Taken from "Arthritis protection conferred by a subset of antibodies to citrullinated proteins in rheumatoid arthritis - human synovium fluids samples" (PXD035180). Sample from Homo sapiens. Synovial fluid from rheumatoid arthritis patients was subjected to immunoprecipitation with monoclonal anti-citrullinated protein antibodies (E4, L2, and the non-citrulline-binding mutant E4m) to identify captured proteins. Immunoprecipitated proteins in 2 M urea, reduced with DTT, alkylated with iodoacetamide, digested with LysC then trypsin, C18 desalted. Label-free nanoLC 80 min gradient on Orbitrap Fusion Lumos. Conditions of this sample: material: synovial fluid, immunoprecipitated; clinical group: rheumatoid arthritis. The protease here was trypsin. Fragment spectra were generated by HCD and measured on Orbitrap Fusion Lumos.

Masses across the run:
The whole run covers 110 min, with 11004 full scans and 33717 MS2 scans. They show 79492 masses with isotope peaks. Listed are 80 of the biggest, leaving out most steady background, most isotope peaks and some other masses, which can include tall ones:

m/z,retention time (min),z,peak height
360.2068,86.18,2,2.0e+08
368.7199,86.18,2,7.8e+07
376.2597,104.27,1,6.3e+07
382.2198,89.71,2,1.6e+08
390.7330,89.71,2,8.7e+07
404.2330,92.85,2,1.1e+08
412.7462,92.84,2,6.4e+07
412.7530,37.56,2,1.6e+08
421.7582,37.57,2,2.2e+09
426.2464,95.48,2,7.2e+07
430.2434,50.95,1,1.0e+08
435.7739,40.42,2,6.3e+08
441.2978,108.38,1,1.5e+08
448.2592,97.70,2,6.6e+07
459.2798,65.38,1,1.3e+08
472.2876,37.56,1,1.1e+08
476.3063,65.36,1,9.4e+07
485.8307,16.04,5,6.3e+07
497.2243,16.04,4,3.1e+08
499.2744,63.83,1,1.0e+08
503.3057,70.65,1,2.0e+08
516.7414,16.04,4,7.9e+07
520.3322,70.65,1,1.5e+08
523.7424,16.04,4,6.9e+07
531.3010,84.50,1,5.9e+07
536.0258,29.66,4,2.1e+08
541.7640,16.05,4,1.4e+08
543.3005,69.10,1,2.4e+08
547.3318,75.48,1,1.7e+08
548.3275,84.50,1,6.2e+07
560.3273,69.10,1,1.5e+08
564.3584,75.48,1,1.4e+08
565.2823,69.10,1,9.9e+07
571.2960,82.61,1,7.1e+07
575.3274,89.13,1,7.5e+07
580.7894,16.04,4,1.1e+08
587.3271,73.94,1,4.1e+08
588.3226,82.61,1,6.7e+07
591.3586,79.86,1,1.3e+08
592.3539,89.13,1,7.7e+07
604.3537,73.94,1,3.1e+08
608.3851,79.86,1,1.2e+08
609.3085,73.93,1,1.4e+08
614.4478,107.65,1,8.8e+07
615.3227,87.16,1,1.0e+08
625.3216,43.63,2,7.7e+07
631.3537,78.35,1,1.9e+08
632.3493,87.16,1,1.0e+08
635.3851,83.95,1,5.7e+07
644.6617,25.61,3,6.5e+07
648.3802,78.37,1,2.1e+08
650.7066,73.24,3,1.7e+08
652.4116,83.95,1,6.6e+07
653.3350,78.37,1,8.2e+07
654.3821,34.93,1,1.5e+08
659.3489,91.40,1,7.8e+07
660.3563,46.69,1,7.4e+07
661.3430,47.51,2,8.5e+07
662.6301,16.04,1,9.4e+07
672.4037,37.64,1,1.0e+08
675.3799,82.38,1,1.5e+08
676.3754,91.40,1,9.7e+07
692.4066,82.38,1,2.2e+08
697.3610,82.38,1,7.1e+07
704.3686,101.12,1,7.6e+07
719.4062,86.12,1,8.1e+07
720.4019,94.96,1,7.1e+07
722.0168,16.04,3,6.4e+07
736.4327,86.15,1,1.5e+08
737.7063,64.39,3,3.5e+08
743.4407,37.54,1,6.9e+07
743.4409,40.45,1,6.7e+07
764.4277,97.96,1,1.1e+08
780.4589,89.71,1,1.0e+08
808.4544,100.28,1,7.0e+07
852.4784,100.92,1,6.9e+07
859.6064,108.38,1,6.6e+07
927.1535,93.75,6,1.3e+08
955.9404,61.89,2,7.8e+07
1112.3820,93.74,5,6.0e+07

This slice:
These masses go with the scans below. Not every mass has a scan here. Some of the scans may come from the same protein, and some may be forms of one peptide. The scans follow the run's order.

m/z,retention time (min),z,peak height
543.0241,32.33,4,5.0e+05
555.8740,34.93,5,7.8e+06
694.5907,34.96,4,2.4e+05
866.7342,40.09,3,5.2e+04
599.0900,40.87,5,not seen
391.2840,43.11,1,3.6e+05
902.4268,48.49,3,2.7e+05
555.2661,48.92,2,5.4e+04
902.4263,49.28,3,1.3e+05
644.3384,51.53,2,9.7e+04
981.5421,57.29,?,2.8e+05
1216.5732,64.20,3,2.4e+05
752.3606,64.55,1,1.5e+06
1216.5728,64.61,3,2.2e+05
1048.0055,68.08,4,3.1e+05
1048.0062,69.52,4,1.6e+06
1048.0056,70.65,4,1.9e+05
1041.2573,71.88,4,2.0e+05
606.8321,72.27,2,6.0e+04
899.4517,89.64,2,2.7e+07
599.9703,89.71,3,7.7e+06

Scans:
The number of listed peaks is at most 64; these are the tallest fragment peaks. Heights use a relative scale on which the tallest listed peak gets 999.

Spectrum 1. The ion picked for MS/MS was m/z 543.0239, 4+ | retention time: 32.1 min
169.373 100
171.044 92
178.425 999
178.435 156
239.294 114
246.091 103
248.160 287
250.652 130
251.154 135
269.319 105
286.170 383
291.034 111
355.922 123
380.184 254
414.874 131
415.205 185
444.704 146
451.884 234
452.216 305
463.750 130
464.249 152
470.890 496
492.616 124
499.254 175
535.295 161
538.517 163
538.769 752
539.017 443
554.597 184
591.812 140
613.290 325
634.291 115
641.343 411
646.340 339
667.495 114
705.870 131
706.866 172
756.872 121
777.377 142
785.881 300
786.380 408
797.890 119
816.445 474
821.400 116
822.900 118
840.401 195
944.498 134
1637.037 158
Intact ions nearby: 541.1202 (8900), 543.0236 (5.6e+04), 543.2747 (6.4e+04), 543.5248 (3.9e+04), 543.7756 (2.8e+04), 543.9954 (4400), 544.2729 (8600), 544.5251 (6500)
Fragment annotation:
y2 +TK: 248.160
y6: 646.340
y8 +GL: 816.445
y9 +Q: 944.498
y11^2 +TH: 591.812
y12^2 +V: 641.343
y13^2 +E: 705.870
y14^2 +C[Carbamidomethyl]: 785.881
y15^2 +A: 821.400
b6^2: 380.184
b7^2 +E: 444.704
b10^2 +VTH: 613.290
b11^3 +Q: 451.884
b12^3 +G: 470.890
y9-18^2: 463.750
y9-17^2: 464.249
y14-17^2: 777.377
precursor-18^4: 538.517
precursor-17^4: 538.769
b11^3 13C: 452.216
precursor-17^4 13C: 539.017
y14^2 13C: 786.380
Leading candidate: HKVYAC[Carbamidomethyl]EVTHQGLS[Formyl]SPVTK
ID confidence: weak, 45%
Runners-up: HKVYAC[Carbamidomethyl]EVTHQGLSS[Formyl]PVTK - weak, 45%
From: Immunoglobulin kappa light chain (P0DOX7) (or a close relative)

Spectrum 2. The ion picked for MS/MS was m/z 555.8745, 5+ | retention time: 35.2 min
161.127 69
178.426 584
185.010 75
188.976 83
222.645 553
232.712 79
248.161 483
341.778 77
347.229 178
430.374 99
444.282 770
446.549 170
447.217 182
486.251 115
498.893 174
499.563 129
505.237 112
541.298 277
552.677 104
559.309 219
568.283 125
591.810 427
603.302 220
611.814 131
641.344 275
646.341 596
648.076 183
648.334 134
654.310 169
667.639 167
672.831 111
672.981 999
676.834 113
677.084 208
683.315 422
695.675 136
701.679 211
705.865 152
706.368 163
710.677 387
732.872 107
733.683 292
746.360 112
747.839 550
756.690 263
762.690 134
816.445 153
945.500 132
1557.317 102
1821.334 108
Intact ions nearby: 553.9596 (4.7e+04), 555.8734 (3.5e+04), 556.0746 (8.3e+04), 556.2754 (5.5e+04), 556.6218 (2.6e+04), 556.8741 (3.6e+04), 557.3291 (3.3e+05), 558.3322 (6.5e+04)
Fragment annotation:
y2 +TK: 248.161
y3 +V: 347.229
y4 +P: 444.282
y4^2: 222.645
y5 +S[Formyl]: 559.309
y6 +S: 646.341
y8 +GL: 816.445
y11^2 +THQ: 591.810
y12^2 +V: 641.344
y13^2 +E: 705.865
b8^2: 486.251
b10^2 +YA: 603.302
b11^2 +C[Carbamidomethyl]: 683.315
b12^2 +E: 747.839
b12^3: 498.893
b17^3: 672.981
b18^3 +L: 710.677
y5-18: 541.298
y13^2 13C: 706.368
Leading candidate: ADYEKHKVYAC[Carbamidomethyl]EVTHQGLSS[Formyl]PVTK
ID confidence: strong, 90%
Runners-up: nothing close
From: Immunoglobulin kappa light chain (P0DOX7) (or a close relative)

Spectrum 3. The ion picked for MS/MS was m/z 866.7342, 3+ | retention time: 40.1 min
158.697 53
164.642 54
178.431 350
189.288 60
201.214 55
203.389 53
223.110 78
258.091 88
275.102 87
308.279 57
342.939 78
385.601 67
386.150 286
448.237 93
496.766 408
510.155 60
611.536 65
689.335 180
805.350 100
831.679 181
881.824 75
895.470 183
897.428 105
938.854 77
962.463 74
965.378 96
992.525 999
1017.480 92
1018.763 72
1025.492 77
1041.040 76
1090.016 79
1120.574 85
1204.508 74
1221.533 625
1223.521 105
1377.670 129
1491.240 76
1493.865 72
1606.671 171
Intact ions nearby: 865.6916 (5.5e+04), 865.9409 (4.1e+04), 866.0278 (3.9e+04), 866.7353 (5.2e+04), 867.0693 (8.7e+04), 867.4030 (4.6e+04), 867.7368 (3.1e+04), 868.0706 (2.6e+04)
Fragment annotation:
y8: 895.470
y8^2: 448.237
y9 +P: 992.525
y9^2: 496.766
y10 +Q: 1120.574
y12 +PC[Carbamidomethyl]: 1377.670
y12^2: 689.335
y15^2 +C[Carbamidomethyl]KQ: 897.428
y17^2 +QQ: 1025.492
b6: 805.350
b7 +C[Carbamidomethyl]: 965.378
b9 +KQ: 1221.533
b12 +PC[Carbamidomethyl]Q: 1606.671
b2-18: 275.102
b9-17: 1204.508
int PC[Carbamidomethyl]: 258.091
int QPC[Carbamidomethyl]: 386.150
Leading candidate: [Acetyl]-SYQQQQC[Carbamidomethyl]KQPC[Carbamidomethyl]QPPPVC[Carbamidomethyl]PTPK
ID confidence: strong, 90%
Runners-up: nothing close
From: Small proline-rich protein 2E (SPRR2E, P22531) (or a close relative)

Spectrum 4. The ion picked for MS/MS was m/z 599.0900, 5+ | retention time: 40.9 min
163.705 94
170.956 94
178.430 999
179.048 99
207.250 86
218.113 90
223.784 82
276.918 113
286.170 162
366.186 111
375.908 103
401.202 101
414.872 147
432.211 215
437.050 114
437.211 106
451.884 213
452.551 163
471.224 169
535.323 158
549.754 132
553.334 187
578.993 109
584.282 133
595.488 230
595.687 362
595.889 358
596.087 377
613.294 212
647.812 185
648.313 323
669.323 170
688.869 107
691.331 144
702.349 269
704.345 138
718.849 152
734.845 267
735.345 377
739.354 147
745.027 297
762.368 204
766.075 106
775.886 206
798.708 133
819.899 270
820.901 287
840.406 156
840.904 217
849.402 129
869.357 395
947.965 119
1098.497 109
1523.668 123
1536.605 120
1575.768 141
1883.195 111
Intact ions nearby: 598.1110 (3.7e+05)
Fragment annotation:
y1 +C[Carbamidomethyl]: 179.048
y7: 869.357
y9 +TK: 1098.497
y9^2: 549.754
y11^2 +PV: 647.812
y11^3: 432.211
y12^2 +S: 691.331
y13^2 +S: 734.845
y15^2 +GL: 819.899
y20^3: 745.027
b10^2: 613.294
b11^3 +Q: 451.884
b13^2 +GL: 762.368
b15^2 +SS: 849.402
b15-18^2: 840.406
b15-17^2: 840.904
precursor-18^5: 595.488
precursor-17^5: 595.687
precursor-17^5 13C: 595.889
precursor-17^5 13C2: 596.087
y13^2 13C: 735.345
Leading candidate: HKVYAC[Carbamidomethyl]EVTHQGLSSPVTKSFNRGEC[Carbamidomethyl]
ID confidence: strong, 90%
Runners-up: nothing close
From: Immunoglobulin kappa light chain (P0DOX7) (or a close relative)

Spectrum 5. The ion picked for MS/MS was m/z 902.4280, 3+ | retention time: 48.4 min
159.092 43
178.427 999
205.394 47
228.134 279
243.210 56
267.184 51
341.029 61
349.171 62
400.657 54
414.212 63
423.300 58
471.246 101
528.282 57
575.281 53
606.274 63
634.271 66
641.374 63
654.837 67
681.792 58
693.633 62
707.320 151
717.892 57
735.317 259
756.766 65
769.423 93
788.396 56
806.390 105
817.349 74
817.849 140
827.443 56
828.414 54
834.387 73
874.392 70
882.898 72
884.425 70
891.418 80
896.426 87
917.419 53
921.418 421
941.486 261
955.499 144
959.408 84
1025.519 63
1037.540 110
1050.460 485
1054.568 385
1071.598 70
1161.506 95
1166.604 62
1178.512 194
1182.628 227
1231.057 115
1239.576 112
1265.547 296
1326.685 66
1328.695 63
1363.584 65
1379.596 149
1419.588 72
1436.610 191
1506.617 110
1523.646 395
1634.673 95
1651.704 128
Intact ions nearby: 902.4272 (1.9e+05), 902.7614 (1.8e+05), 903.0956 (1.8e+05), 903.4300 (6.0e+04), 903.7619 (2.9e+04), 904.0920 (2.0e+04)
Fragment annotation:
y3 +DSK: 349.171
y5 +EQ: 606.274
y6 +T: 707.320
y7 +V: 806.390
y8 +S[Formyl]: 921.418
y9 +E: 1050.460
y10 +Q: 1178.512
y11 +S: 1265.547
y12 +N: 1379.596
y13 +G: 1436.610
y14 +S: 1523.646
y15 +Q: 1651.704
y16^2 +L: 882.898
y22^2: 1239.576
b2 +VQ: 228.134
b3 +W: 414.212
b5 +KV: 641.374
b8 +DNA: 941.486
b8^2: 471.246
b9 +L: 1054.568
b10 +Q: 1182.628
b12 +SG: 1326.685
b15^2 +NSQ: 828.414
y12-17^2: 681.792
y13-17: 1419.588
y14-17: 1506.617
y15-17: 1634.673
y15-18^2: 817.349
y15-17^2: 817.849
y16-17^2: 874.392
y22-17^2: 1231.057
b9-17: 1037.540
b12-18^2: 654.837
b16-17^2: 884.425
precursor-18^3: 896.426
immonium W: 159.092
Leading candidate: VQWKVDNALQSGNSQES[Formyl]VTEQDSK
ID confidence: weak, 60%
Runners-up: VQWKVDNALQSGNSQESVT[Formyl]EQDSK - very weak, 25%
From: Immunoglobulin kappa light chain (P0DOX7) (or a close relative)

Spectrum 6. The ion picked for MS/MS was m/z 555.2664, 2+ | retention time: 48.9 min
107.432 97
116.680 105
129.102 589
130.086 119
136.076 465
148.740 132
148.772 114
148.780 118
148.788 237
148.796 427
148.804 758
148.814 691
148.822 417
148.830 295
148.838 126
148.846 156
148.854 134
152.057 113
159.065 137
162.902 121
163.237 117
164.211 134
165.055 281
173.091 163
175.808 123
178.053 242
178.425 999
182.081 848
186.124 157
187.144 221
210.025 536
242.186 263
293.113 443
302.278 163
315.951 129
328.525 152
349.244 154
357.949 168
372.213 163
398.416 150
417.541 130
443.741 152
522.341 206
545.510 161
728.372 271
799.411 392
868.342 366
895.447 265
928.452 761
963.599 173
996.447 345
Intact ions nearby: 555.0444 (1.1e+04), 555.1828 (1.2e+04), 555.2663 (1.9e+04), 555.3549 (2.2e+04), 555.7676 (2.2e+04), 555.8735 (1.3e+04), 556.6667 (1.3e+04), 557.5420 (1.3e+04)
Fragment annotation:
y1 +Y: 182.081
y8: 868.342
y9 +K: 996.447
b2 +IK: 242.186
b7: 728.372
b8 +A: 799.411
b9 +E: 928.452
y2-18: 293.113
immonium Y: 136.076
Leading candidate: IKWGDAGAEY
ID confidence: very strong, 99%
Runners-up: nothing close
From: Glyceraldehyde-3-phosphate dehydrogenase (GAPDH, P04406)

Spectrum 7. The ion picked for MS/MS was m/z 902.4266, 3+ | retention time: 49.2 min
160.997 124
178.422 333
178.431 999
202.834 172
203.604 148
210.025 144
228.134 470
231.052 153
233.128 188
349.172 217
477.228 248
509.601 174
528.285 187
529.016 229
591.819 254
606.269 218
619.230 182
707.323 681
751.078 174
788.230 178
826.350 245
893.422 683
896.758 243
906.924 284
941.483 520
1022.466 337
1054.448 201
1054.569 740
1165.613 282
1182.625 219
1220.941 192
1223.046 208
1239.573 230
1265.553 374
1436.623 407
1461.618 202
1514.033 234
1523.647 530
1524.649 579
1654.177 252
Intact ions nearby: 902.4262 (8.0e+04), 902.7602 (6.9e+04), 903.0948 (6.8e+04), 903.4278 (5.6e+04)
Fragment annotation:
y3 +DSK: 349.172
y4 +Q: 477.228
y5 +E: 606.269
y6 +T: 707.323
y8 +SV: 893.422
y9 +E: 1022.466
y11 +S[Formyl]Q: 1265.553
y13 +GN: 1436.623
y14 +S: 1523.647
y15^2 +Q: 826.350
y22^2: 1239.573
b2 +VQ: 228.134
b8: 941.483
b9 +L: 1054.569
b10 +Q: 1182.625
b10^2: 591.819
b16^2: 906.924
b10-17: 1165.613
precursor-17^3: 896.758
y14 13C: 1524.649
Leading candidate: VQWKVDNALQSGNS[Formyl]QESVTEQDSK
ID confidence: strong, 85%
Runners-up: nothing close
From: Immunoglobulin kappa light chain (P0DOX7) (or a close relative)

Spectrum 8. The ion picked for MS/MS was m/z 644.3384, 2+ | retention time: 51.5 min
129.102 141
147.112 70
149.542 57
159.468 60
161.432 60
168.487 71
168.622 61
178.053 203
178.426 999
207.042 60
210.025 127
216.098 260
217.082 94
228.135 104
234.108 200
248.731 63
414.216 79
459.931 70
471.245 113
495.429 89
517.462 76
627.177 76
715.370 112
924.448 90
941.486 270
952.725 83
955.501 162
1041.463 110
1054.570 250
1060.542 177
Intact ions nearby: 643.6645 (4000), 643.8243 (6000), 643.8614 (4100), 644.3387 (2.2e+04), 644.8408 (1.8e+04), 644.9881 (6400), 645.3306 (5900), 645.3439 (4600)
Relative to scan 7, the neutral mass is about 1417.60 Da lighter. The peaks in common include scan 7's b2, b8 and b9.
Fragment annotation:
y2 +QS: 234.108
y9: 1060.542
b2 +VQ: 228.135
b3 +W: 414.216
b8: 941.486
b8^2: 471.245
b9 +L: 1054.570
y2-18: 216.098
y2-17: 217.082
b8-17: 924.448
Leading candidate: VQWKVDNALQS
ID confidence: moderate, 80%
Runners-up: nothing close
From: Immunoglobulin kappa light chain (P0DOX7) (or a close relative), if the peptide is right

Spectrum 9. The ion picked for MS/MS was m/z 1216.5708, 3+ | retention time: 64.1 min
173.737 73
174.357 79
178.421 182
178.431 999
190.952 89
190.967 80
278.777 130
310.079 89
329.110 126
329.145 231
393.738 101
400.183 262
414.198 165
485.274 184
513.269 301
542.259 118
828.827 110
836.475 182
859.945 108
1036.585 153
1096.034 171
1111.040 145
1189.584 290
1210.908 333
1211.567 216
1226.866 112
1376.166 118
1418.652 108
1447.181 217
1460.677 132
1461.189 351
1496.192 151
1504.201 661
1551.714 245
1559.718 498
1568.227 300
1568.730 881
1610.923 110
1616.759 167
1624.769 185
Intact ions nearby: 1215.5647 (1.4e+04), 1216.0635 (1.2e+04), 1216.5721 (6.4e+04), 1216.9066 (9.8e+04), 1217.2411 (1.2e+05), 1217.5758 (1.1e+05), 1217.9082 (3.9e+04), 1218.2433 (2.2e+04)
Fragment annotation:
y8: 836.475
y10 +SL: 1036.585
y20^2: 1096.034
y27^2: 1460.677
y28^2 +S: 1504.201
y29^2 +Q: 1568.227
y30^2 +L: 1624.769
b3 +VDN: 329.145
b4 +A: 400.183
b5 +L: 513.269
y29-17^2: 1559.718
a5: 485.274
precursor-17^3: 1210.908
int DNAL: 414.198
y27^2 13C: 1461.189
y29^2 13C: 1568.730
Leading candidate: VDNALQSGNS[Formyl]QESVTEQDSKDSTYSLSSTLTLSK
ID confidence: very weak, 15%
Runners-up: VDNALQSGNSQES[Formyl]VTEQDSKDSTYSLSSTLTLSK - very weak, 15%
From: Immunoglobulin kappa light chain (P0DOX7) (or a close relative), if the peptide is right

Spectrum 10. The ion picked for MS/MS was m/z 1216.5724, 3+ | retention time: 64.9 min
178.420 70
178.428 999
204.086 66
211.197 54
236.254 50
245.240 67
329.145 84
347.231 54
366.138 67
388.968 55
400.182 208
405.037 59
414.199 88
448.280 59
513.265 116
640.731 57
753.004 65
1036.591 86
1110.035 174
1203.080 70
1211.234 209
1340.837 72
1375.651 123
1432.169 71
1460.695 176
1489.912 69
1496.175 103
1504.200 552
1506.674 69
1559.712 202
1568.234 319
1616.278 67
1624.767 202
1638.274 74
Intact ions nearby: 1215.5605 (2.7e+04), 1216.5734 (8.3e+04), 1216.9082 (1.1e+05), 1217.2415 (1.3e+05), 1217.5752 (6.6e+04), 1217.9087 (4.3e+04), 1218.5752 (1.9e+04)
Fragment annotation:
y3 +LSK: 347.231
y4 +T: 448.280
y10: 1036.591
y20^2: 1110.035
y22^2 +SV: 1203.080
y26^2: 1432.169
y27^2 +G: 1460.695
y28^2 +S: 1504.200
y29^2 +Q: 1568.234
y30^2 +L: 1624.767
b3 +VDN: 329.145
b4 +A: 400.182
b5 +L: 513.265
y29-17^2: 1559.712
y30-17^2: 1616.278
int DNAL: 414.199
Leading candidate: VDNALQSGNSQESVTEQDSKDS[Formyl]TYSLSSTLTLSK
ID confidence: very weak, 10%
Runners-up: VDNALQSGNSQESVTEQDS[Formyl]KDSTYSLSSTLTLSK - very weak, 10%; VDNALQSGNSQESVTEQDSKDST[Formyl]YSLSSTLTLSK - very weak, 5%; VDNALQSGNSQESVT[Formyl]EQDSKDSTYSLSSTLTLSK - very weak, 5%
From: Immunoglobulin kappa light chain (P0DOX7) (or a close relative), if the peptide is right

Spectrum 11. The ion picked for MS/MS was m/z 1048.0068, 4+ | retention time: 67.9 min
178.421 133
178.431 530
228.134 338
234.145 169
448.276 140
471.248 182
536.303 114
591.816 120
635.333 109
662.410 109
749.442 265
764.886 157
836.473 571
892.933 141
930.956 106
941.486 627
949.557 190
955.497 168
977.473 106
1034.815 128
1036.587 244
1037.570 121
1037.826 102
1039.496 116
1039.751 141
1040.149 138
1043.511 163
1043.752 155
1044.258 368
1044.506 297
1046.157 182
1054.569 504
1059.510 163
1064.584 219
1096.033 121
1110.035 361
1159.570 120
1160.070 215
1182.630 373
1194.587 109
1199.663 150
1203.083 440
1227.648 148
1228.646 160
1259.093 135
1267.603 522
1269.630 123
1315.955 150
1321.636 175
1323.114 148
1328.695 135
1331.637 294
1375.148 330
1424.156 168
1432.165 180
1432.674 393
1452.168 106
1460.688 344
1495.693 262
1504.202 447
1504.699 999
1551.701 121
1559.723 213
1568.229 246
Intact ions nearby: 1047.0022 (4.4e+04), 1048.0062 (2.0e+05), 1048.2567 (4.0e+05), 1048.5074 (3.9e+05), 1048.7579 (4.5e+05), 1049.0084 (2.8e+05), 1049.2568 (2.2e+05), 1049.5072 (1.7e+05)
Against scan 7, the neutral mass is about 1483.74 Da heavier. The peaks in common include scan 7's b2, b8, b9, b10 and b10^2. Moved by the same mass, divided by the ion's charge: that scan's y15^2 to 1568.229 (y29^2 here).
Fragment annotation:
y2 +SK: 234.145
y4 +TL: 448.276
y6 +TL: 662.410
y7 +S: 749.442
y8 +S: 836.473
y9 +L: 949.557
y10 +S[Formyl]: 1064.584
y11 +Y: 1227.648
y12 +T: 1328.695
y17^2: 930.956
y19^2 +EQ: 1059.510
y20^2 +T: 1110.035
y21^2 +V: 1159.570
y22^2 +S: 1203.083
y23^2 +E: 1267.603
y24^2 +Q: 1331.637
y25^2 +S: 1375.148
y26^2 +N: 1432.165
y27^2 +G: 1460.688
y28^2 +S: 1504.202
y29^2 +Q: 1568.229
b2 +VQ: 228.134
b8: 941.486
b8^2: 471.248
b9 +L: 1054.569
b10 +Q: 1182.630
b10^2: 591.816
b11^2 +S: 635.333
b16^2: 892.933
y23-17^2: 1259.093
y24-17^2: 1323.114
y27-17^2: 1452.168
y28-17^2: 1495.693
y29-17^2: 1559.723
b18-17^2: 977.473
precursor-18^4: 1043.511
precursor-17^4: 1043.752
y21^2 13C: 1160.070
y11 13C: 1228.646
y26^2 13C: 1432.674
y28^2 13C: 1504.699
Leading candidate: VQWKVDNALQSGNSQESVTEQDSKDSTYS[Formyl]LSSTLTLSK
ID confidence: weak, 55%
Runners-up: VQWKVDNALQSGNSQESVTEQDSKDST[Formyl]YSLSSTLTLSK - very weak, 20%; VQWKVDNALQSGNSQESVTEQDSKDS[Formyl]TYSLSSTLTLSK - very weak, 5%; VQWKVDNALQSGNSQESVTEQDS[Formyl]KDSTYSLSSTLTLSK - very weak, 5%
From: Immunoglobulin kappa light chain (P0DOX7) (or a close relative)

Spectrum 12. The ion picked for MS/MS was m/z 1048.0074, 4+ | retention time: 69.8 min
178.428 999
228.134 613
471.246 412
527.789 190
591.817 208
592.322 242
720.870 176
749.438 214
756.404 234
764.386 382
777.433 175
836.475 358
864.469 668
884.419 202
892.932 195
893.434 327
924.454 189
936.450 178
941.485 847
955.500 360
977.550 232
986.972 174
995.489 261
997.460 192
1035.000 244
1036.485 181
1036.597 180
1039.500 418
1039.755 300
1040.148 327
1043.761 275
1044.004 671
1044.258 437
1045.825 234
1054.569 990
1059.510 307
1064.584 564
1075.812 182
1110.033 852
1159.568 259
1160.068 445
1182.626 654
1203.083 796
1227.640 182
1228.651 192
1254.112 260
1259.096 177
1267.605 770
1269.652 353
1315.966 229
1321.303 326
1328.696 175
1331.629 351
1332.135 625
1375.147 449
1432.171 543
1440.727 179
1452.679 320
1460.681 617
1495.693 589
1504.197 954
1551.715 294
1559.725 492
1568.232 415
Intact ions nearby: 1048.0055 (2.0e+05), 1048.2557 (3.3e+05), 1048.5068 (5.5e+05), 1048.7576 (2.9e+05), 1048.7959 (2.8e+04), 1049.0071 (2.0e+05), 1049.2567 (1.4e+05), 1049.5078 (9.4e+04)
Fragment annotation:
y7: 777.433
y8 +S: 864.469
y9 +L: 977.550
y10 +S: 1064.584
y11 +Y: 1227.640
y12 +T: 1328.696
y19^2: 1059.510
y20^2 +T: 1110.033
y21^2 +V: 1159.568
y22^2 +S: 1203.083
y23^2 +E: 1267.605
y24^2 +Q: 1331.629
y25^2 +S: 1375.147
y26^2 +N: 1432.171
y27^2 +G: 1460.681
y28^2 +S: 1504.197
y29^2 +Q: 1568.232
y29^3: 1045.825
y36^3: 1321.303
b2 +VQ: 228.134
b6: 756.404
b8 +NA: 941.485
b8^2: 471.246
b9 +L: 1054.569
b9^2: 527.789
b10 +Q: 1182.626
b10^2: 591.817
b11 +S: 1269.652
b13 +GN: 1440.727
b13^2: 720.870
b14^2 +S: 764.386
b16^2 +QE: 892.932
b17^2 +S: 936.450
y23-17^2: 1259.096
y28-17^2: 1495.693
y29-17^2: 1559.725
b8-17: 924.454
b16-17^2: 884.419
precursor-17^4: 1043.761
b10^2 13C: 592.322
b16^2 13C: 893.434
precursor-17^4 13C: 1044.004
precursor-17^4 13C2: 1044.258
y21^2 13C: 1160.068
y11 13C: 1228.651
y24^2 13C: 1332.135
Leading candidate: VQWKVDNALQSGNSQESVTEQDSKDSTYSLSS[Formyl]TLTLSK
ID confidence: very weak, 20%
Runners-up: VQWKVDNALQSGNSQESVTEQDSKDSTYSLSSTLTLS[Formyl]K - very weak, 20%; VQWKVDNALQSGNSQESVTEQDSKDSTYSLS[Formyl]STLTLSK - very weak, 20%; VQWKVDNALQSGNSQESVTEQDSKDSTYSLSST[Formyl]LTLSK - very weak, 10%
From: Immunoglobulin kappa light chain (P0DOX7) (or a close relative), if the peptide is right

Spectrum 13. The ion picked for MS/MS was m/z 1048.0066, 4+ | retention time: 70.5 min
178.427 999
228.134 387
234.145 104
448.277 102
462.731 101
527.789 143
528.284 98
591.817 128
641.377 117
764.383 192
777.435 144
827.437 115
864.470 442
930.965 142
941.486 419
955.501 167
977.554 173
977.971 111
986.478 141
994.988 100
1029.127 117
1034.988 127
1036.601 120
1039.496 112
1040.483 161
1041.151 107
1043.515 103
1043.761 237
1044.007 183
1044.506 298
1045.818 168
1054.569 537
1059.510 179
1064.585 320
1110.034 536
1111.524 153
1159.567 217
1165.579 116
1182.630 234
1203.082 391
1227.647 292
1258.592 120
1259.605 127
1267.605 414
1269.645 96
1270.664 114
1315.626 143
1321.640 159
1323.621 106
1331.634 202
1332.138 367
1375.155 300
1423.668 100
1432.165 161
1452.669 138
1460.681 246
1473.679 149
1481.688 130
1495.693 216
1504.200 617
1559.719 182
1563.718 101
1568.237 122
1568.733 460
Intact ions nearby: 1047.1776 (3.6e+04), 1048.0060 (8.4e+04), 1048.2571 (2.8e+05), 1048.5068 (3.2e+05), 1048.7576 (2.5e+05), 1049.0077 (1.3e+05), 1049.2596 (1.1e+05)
Compared with scan 7, the neutral mass is about 1483.74 Da heavier. Recurring here: that scan's b2, b8, b9, b10 and b10^2. Moved by the same mass, divided by the ion's charge: scan 7's y15^2 to 1568.237 (y29^2 here).
Fragment annotation:
y2 +SK: 234.145
y4 +TL: 448.277
y7 +S[Formyl]TL: 777.435
y8 +S: 864.470
y9 +L: 977.554
y10 +S: 1064.585
y11 +Y: 1227.647
y17^2: 930.965
y18^2 +Q: 994.988
y19^2 +E: 1059.510
y20^2 +T: 1110.034
y21^2 +V: 1159.567
y22^2 +S: 1203.082
y23^2 +E: 1267.605
y24^2 +Q: 1331.634
y25^2 +S: 1375.155
y26^2 +N: 1432.165
y27^2 +G: 1460.681
y28^2 +S: 1504.200
y29^2 +Q: 1568.237
y29^3: 1045.818
b2 +VQ: 228.134
b5 +WKV: 641.377
b8 +DNA: 941.486
b9 +L: 1054.569
b9^2: 527.789
b10 +Q: 1182.630
b10^2: 591.817
b14^2: 764.383
b27^2: 1481.688
y18-17^2: 986.478
y23-18^2: 1258.592
y28-17^2: 1495.693
y29-17^2: 1559.719
b8-17^2: 462.731
precursor-17^4: 1043.761
precursor-17^4 13C: 1044.007
y24^2 13C: 1332.138
Leading candidate: VQWKVDNALQSGNSQESVTEQDSKDSTYSLSS[Formyl]TLTLSK
ID confidence: weak, 55%
Runners-up: VQWKVDNALQSGNSQESVTEQDSKDSTYSLSST[Formyl]LTLSK - very weak, 30%
From: Immunoglobulin kappa light chain (P0DOX7) (or a close relative)

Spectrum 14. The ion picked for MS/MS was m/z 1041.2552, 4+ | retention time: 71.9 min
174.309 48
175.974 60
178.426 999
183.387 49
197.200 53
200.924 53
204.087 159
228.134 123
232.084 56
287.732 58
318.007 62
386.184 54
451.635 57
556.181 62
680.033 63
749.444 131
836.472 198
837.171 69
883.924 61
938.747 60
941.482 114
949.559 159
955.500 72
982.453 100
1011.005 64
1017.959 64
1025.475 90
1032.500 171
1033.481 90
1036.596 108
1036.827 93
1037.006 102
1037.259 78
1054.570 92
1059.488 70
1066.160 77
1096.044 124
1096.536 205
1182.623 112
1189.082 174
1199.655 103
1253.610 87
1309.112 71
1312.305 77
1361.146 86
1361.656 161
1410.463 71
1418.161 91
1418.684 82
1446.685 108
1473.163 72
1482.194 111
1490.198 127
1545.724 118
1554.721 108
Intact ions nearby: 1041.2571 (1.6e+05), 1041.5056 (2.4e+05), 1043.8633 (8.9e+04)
Fragment annotation:
y7: 749.444
y8 +S: 836.472
y9 +L: 949.559
y10 +S: 1036.596
y11 +Y: 1199.655
y20^2: 1096.044
y22^2 +SV: 1189.082
y23^2 +E: 1253.610
y25^2 +SQ: 1361.146
y26^2 +N: 1418.161
y27^2 +G: 1446.685
y28^2 +S: 1490.198
b2 +VQ: 228.134
b8: 941.482
b9 +L: 1054.570
b10 +Q: 1182.623
y19-17^2: 1037.006
y24-17^2: 1309.112
y29-17^2: 1545.724
b16-18^2: 883.924
b27-17^2: 1473.163
b28-17^2: 1554.721
y20^2 13C: 1096.536
y25^2 13C: 1361.656
Leading candidate: VQWKVDNALQSGNSQESVTEQDSKDSTYSLSSTLTLSK selected as M+1
ID confidence: weak, 40%
Runners-up: VQWKVDNALQSGN[Deamidated]SQESVTEQDSKDSTYSLSSTLTLSK - very weak, 20%; VQWKVDNALQ[Deamidated]SGNSQESVTEQDSKDSTYSLSSTLTLSK - very weak, 20%; VQWKVDNALQSGNSQ[Deamidated]ESVTEQDSKDSTYSLSSTLTLSK - very weak, 5%
From: Immunoglobulin kappa light chain (P0DOX7) (or a close relative)

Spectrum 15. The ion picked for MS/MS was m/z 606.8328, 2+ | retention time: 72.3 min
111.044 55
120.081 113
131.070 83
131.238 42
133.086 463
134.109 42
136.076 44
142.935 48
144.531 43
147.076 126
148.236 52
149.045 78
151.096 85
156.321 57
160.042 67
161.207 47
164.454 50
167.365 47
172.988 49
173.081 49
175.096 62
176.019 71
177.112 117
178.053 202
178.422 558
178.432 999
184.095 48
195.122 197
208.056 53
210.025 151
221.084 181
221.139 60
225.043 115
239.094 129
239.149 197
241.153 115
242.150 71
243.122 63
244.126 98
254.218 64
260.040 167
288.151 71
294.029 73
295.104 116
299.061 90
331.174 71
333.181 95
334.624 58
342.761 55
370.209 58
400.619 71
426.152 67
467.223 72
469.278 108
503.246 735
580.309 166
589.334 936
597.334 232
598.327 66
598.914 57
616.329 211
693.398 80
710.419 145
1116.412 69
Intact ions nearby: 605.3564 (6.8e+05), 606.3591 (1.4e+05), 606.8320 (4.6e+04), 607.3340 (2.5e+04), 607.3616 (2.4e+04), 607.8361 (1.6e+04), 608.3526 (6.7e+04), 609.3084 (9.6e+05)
Fragment annotation:
y2 +GA: 147.076
y6: 503.246
y7 +I: 616.329
b3 +GAL: 242.150
b4 +Q: 370.209
b6 +NI: 597.334
b7 +I: 710.419
b5-17: 467.223
b6-17: 580.309
b7-17: 693.398
int LQNI: 469.278
Leading candidate: GALQNIIPASTGA
ID confidence: strong, 90%
Runners-up: nothing close
From: Glyceraldehyde-3-phosphate dehydrogenase (GAPDH, P04406)

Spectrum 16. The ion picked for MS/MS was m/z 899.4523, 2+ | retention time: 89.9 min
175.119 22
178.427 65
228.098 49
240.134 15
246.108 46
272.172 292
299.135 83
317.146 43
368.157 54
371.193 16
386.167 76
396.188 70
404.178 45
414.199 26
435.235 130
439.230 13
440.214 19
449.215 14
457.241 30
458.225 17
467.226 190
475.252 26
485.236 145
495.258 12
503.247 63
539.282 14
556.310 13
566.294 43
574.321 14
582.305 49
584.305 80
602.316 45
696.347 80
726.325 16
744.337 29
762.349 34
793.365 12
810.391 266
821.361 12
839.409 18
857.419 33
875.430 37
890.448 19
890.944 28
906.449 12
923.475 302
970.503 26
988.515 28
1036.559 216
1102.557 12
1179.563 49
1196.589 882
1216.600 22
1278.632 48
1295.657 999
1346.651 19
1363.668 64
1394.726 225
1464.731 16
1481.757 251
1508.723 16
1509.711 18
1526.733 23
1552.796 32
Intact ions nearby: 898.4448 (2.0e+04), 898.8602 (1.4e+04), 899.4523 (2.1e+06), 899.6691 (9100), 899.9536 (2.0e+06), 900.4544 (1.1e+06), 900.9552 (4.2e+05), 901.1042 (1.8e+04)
Fragment annotation:
y1 +R: 175.119
y2 +P: 272.172
y3 +Y: 435.235
y4 +F: 582.305
y5 +N: 696.347
y6 +N: 810.391
y7 +L: 923.475
y8 +L: 1036.559
y9 +C[Carbamidomethyl]: 1196.589
y10 +V: 1295.657
y11 +V: 1394.726
y12 +S: 1481.757
y13 +A: 1552.796
b3 +SGT: 246.108
b4 +A: 317.146
b5 +S: 404.178
b6 +V: 503.247
b7 +V: 602.316
b8 +C[Carbamidomethyl]: 762.349
b9 +L: 875.430
b10 +L: 988.515
b11 +N: 1102.557
b12 +N: 1216.600
b13 +F: 1363.668
b14 +Y: 1526.733
y6-17: 793.365
y7-17: 906.449
y9-17: 1179.563
y10-17: 1278.632
y12-17: 1464.731
b3-18: 228.098
b4-18: 299.135
b5-18: 386.167
b6-18: 485.236
b7-18: 584.305
b8-18: 744.337
b9-18: 857.419
b10-18: 970.503
b13-17: 1346.651
b14-18: 1508.723
b14-17: 1509.711
a6: 475.252
a7: 574.321
precursor-18^2: 890.448
precursor-17^2: 890.944
Leading candidate: SGTASVVC[Carbamidomethyl]LLNNFYPR
ID confidence: very strong, 99%
Runners-up: nothing close
From: Immunoglobulin kappa light chain (P0DOX7) (or a close relative)

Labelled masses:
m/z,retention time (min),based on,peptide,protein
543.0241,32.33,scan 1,HKVYAC[Carbamidomethyl]EVTHQGLS[Formyl]SPVTK (site uncertain),Immunoglobulin kappa light chain (P0DOX7) (or a close relative)
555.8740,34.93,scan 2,ADYEKHKVYAC[Carbamidomethyl]EVTHQGLSS[Formyl]PVTK,Immunoglobulin kappa light chain (P0DOX7) (or a close relative)
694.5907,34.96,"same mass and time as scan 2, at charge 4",ADYEKHKVYAC[Carbamidomethyl]EVTHQGLSS[Formyl]PVTK,Immunoglobulin kappa light chain (P0DOX7) (or a close relative)
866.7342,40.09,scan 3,[Acetyl]-SYQQQQC[Carbamidomethyl]KQPC[Carbamidomethyl]QPPPVC[Carbamidomethyl]PTPK,SPRR2E (or a close relative)
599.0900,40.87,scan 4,HKVYAC[Carbamidomethyl]EVTHQGLSSPVTKSFNRGEC[Carbamidomethyl],Immunoglobulin kappa light chain (P0DOX7) (or a close relative)
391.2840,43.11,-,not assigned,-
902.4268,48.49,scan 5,VQWKVDNALQSGNSQES[Formyl]VTEQDSK (site uncertain),Immunoglobulin kappa light chain (P0DOX7) (or a close relative)
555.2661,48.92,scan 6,IKWGDAGAEY,GAPDH
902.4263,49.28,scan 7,VQWKVDNALQSGNS[Formyl]QESVTEQDSK,Immunoglobulin kappa light chain (P0DOX7) (or a close relative)
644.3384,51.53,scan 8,VQWKVDNALQS (uncertain),"Immunoglobulin kappa light chain (P0DOX7) (or a close relative), if the peptide is right"
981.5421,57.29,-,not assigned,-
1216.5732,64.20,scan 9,VDNALQSGNS[Formyl]QESVTEQDSKDSTYSLSSTLTLSK (only a guess),"Immunoglobulin kappa light chain (P0DOX7) (or a close relative), if the peptide is right"
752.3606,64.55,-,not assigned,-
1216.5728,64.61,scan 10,VDNALQSGNSQESVTEQDSKDS[Formyl]TYSLSSTLTLSK (only a guess),"Immunoglobulin kappa light chain (P0DOX7) (or a close relative), if the peptide is right"
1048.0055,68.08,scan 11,VQWKVDNALQSGNSQESVTEQDSKDSTYS[Formyl]LSSTLTLSK (site uncertain),Immunoglobulin kappa light chain (P0DOX7) (or a close relative)
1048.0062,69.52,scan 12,VQWKVDNALQSGNSQESVTEQDSKDSTYSLSS[Formyl]TLTLSK (only a guess),"Immunoglobulin kappa light chain (P0DOX7) (or a close relative), if the peptide is right"
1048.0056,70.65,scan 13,VQWKVDNALQSGNSQESVTEQDSKDSTYSLSS[Formyl]TLTLSK (site uncertain),Immunoglobulin kappa light chain (P0DOX7) (or a close relative)
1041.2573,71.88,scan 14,VQWKVDNALQSGNSQESVTEQDSKDSTYSLSSTLTLSK selected as M+1 (modification uncertain),Immunoglobulin kappa light chain (P0DOX7) (or a close relative)
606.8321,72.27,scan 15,GALQNIIPASTGA,GAPDH
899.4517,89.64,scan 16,SGTASVVC[Carbamidomethyl]LLNNFYPR,Immunoglobulin kappa light chain (P0DOX7) (or a close relative)
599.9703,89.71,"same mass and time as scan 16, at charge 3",SGTASVVC[Carbamidomethyl]LLNNFYPR,Immunoglobulin kappa light chain (P0DOX7) (or a close relative)

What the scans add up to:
- Scans 1, 2, 4, 5, 7, 11, 13, 14 and 16: 6 peptides of Immunoglobulin kappa light chain (P0DOX7). These scans cover residues 127-142 and 146-214 of its 214 residues. Each could also come from a close relative. Scans 8, 9, 10 and 12 may belong here too.
- Scans 6 and 15: 2 peptides of Glyceraldehyde-3-phosphate dehydrogenase (GAPDH, P04406). These scans cover residues 85-94 and 201-213 of its 335 residues.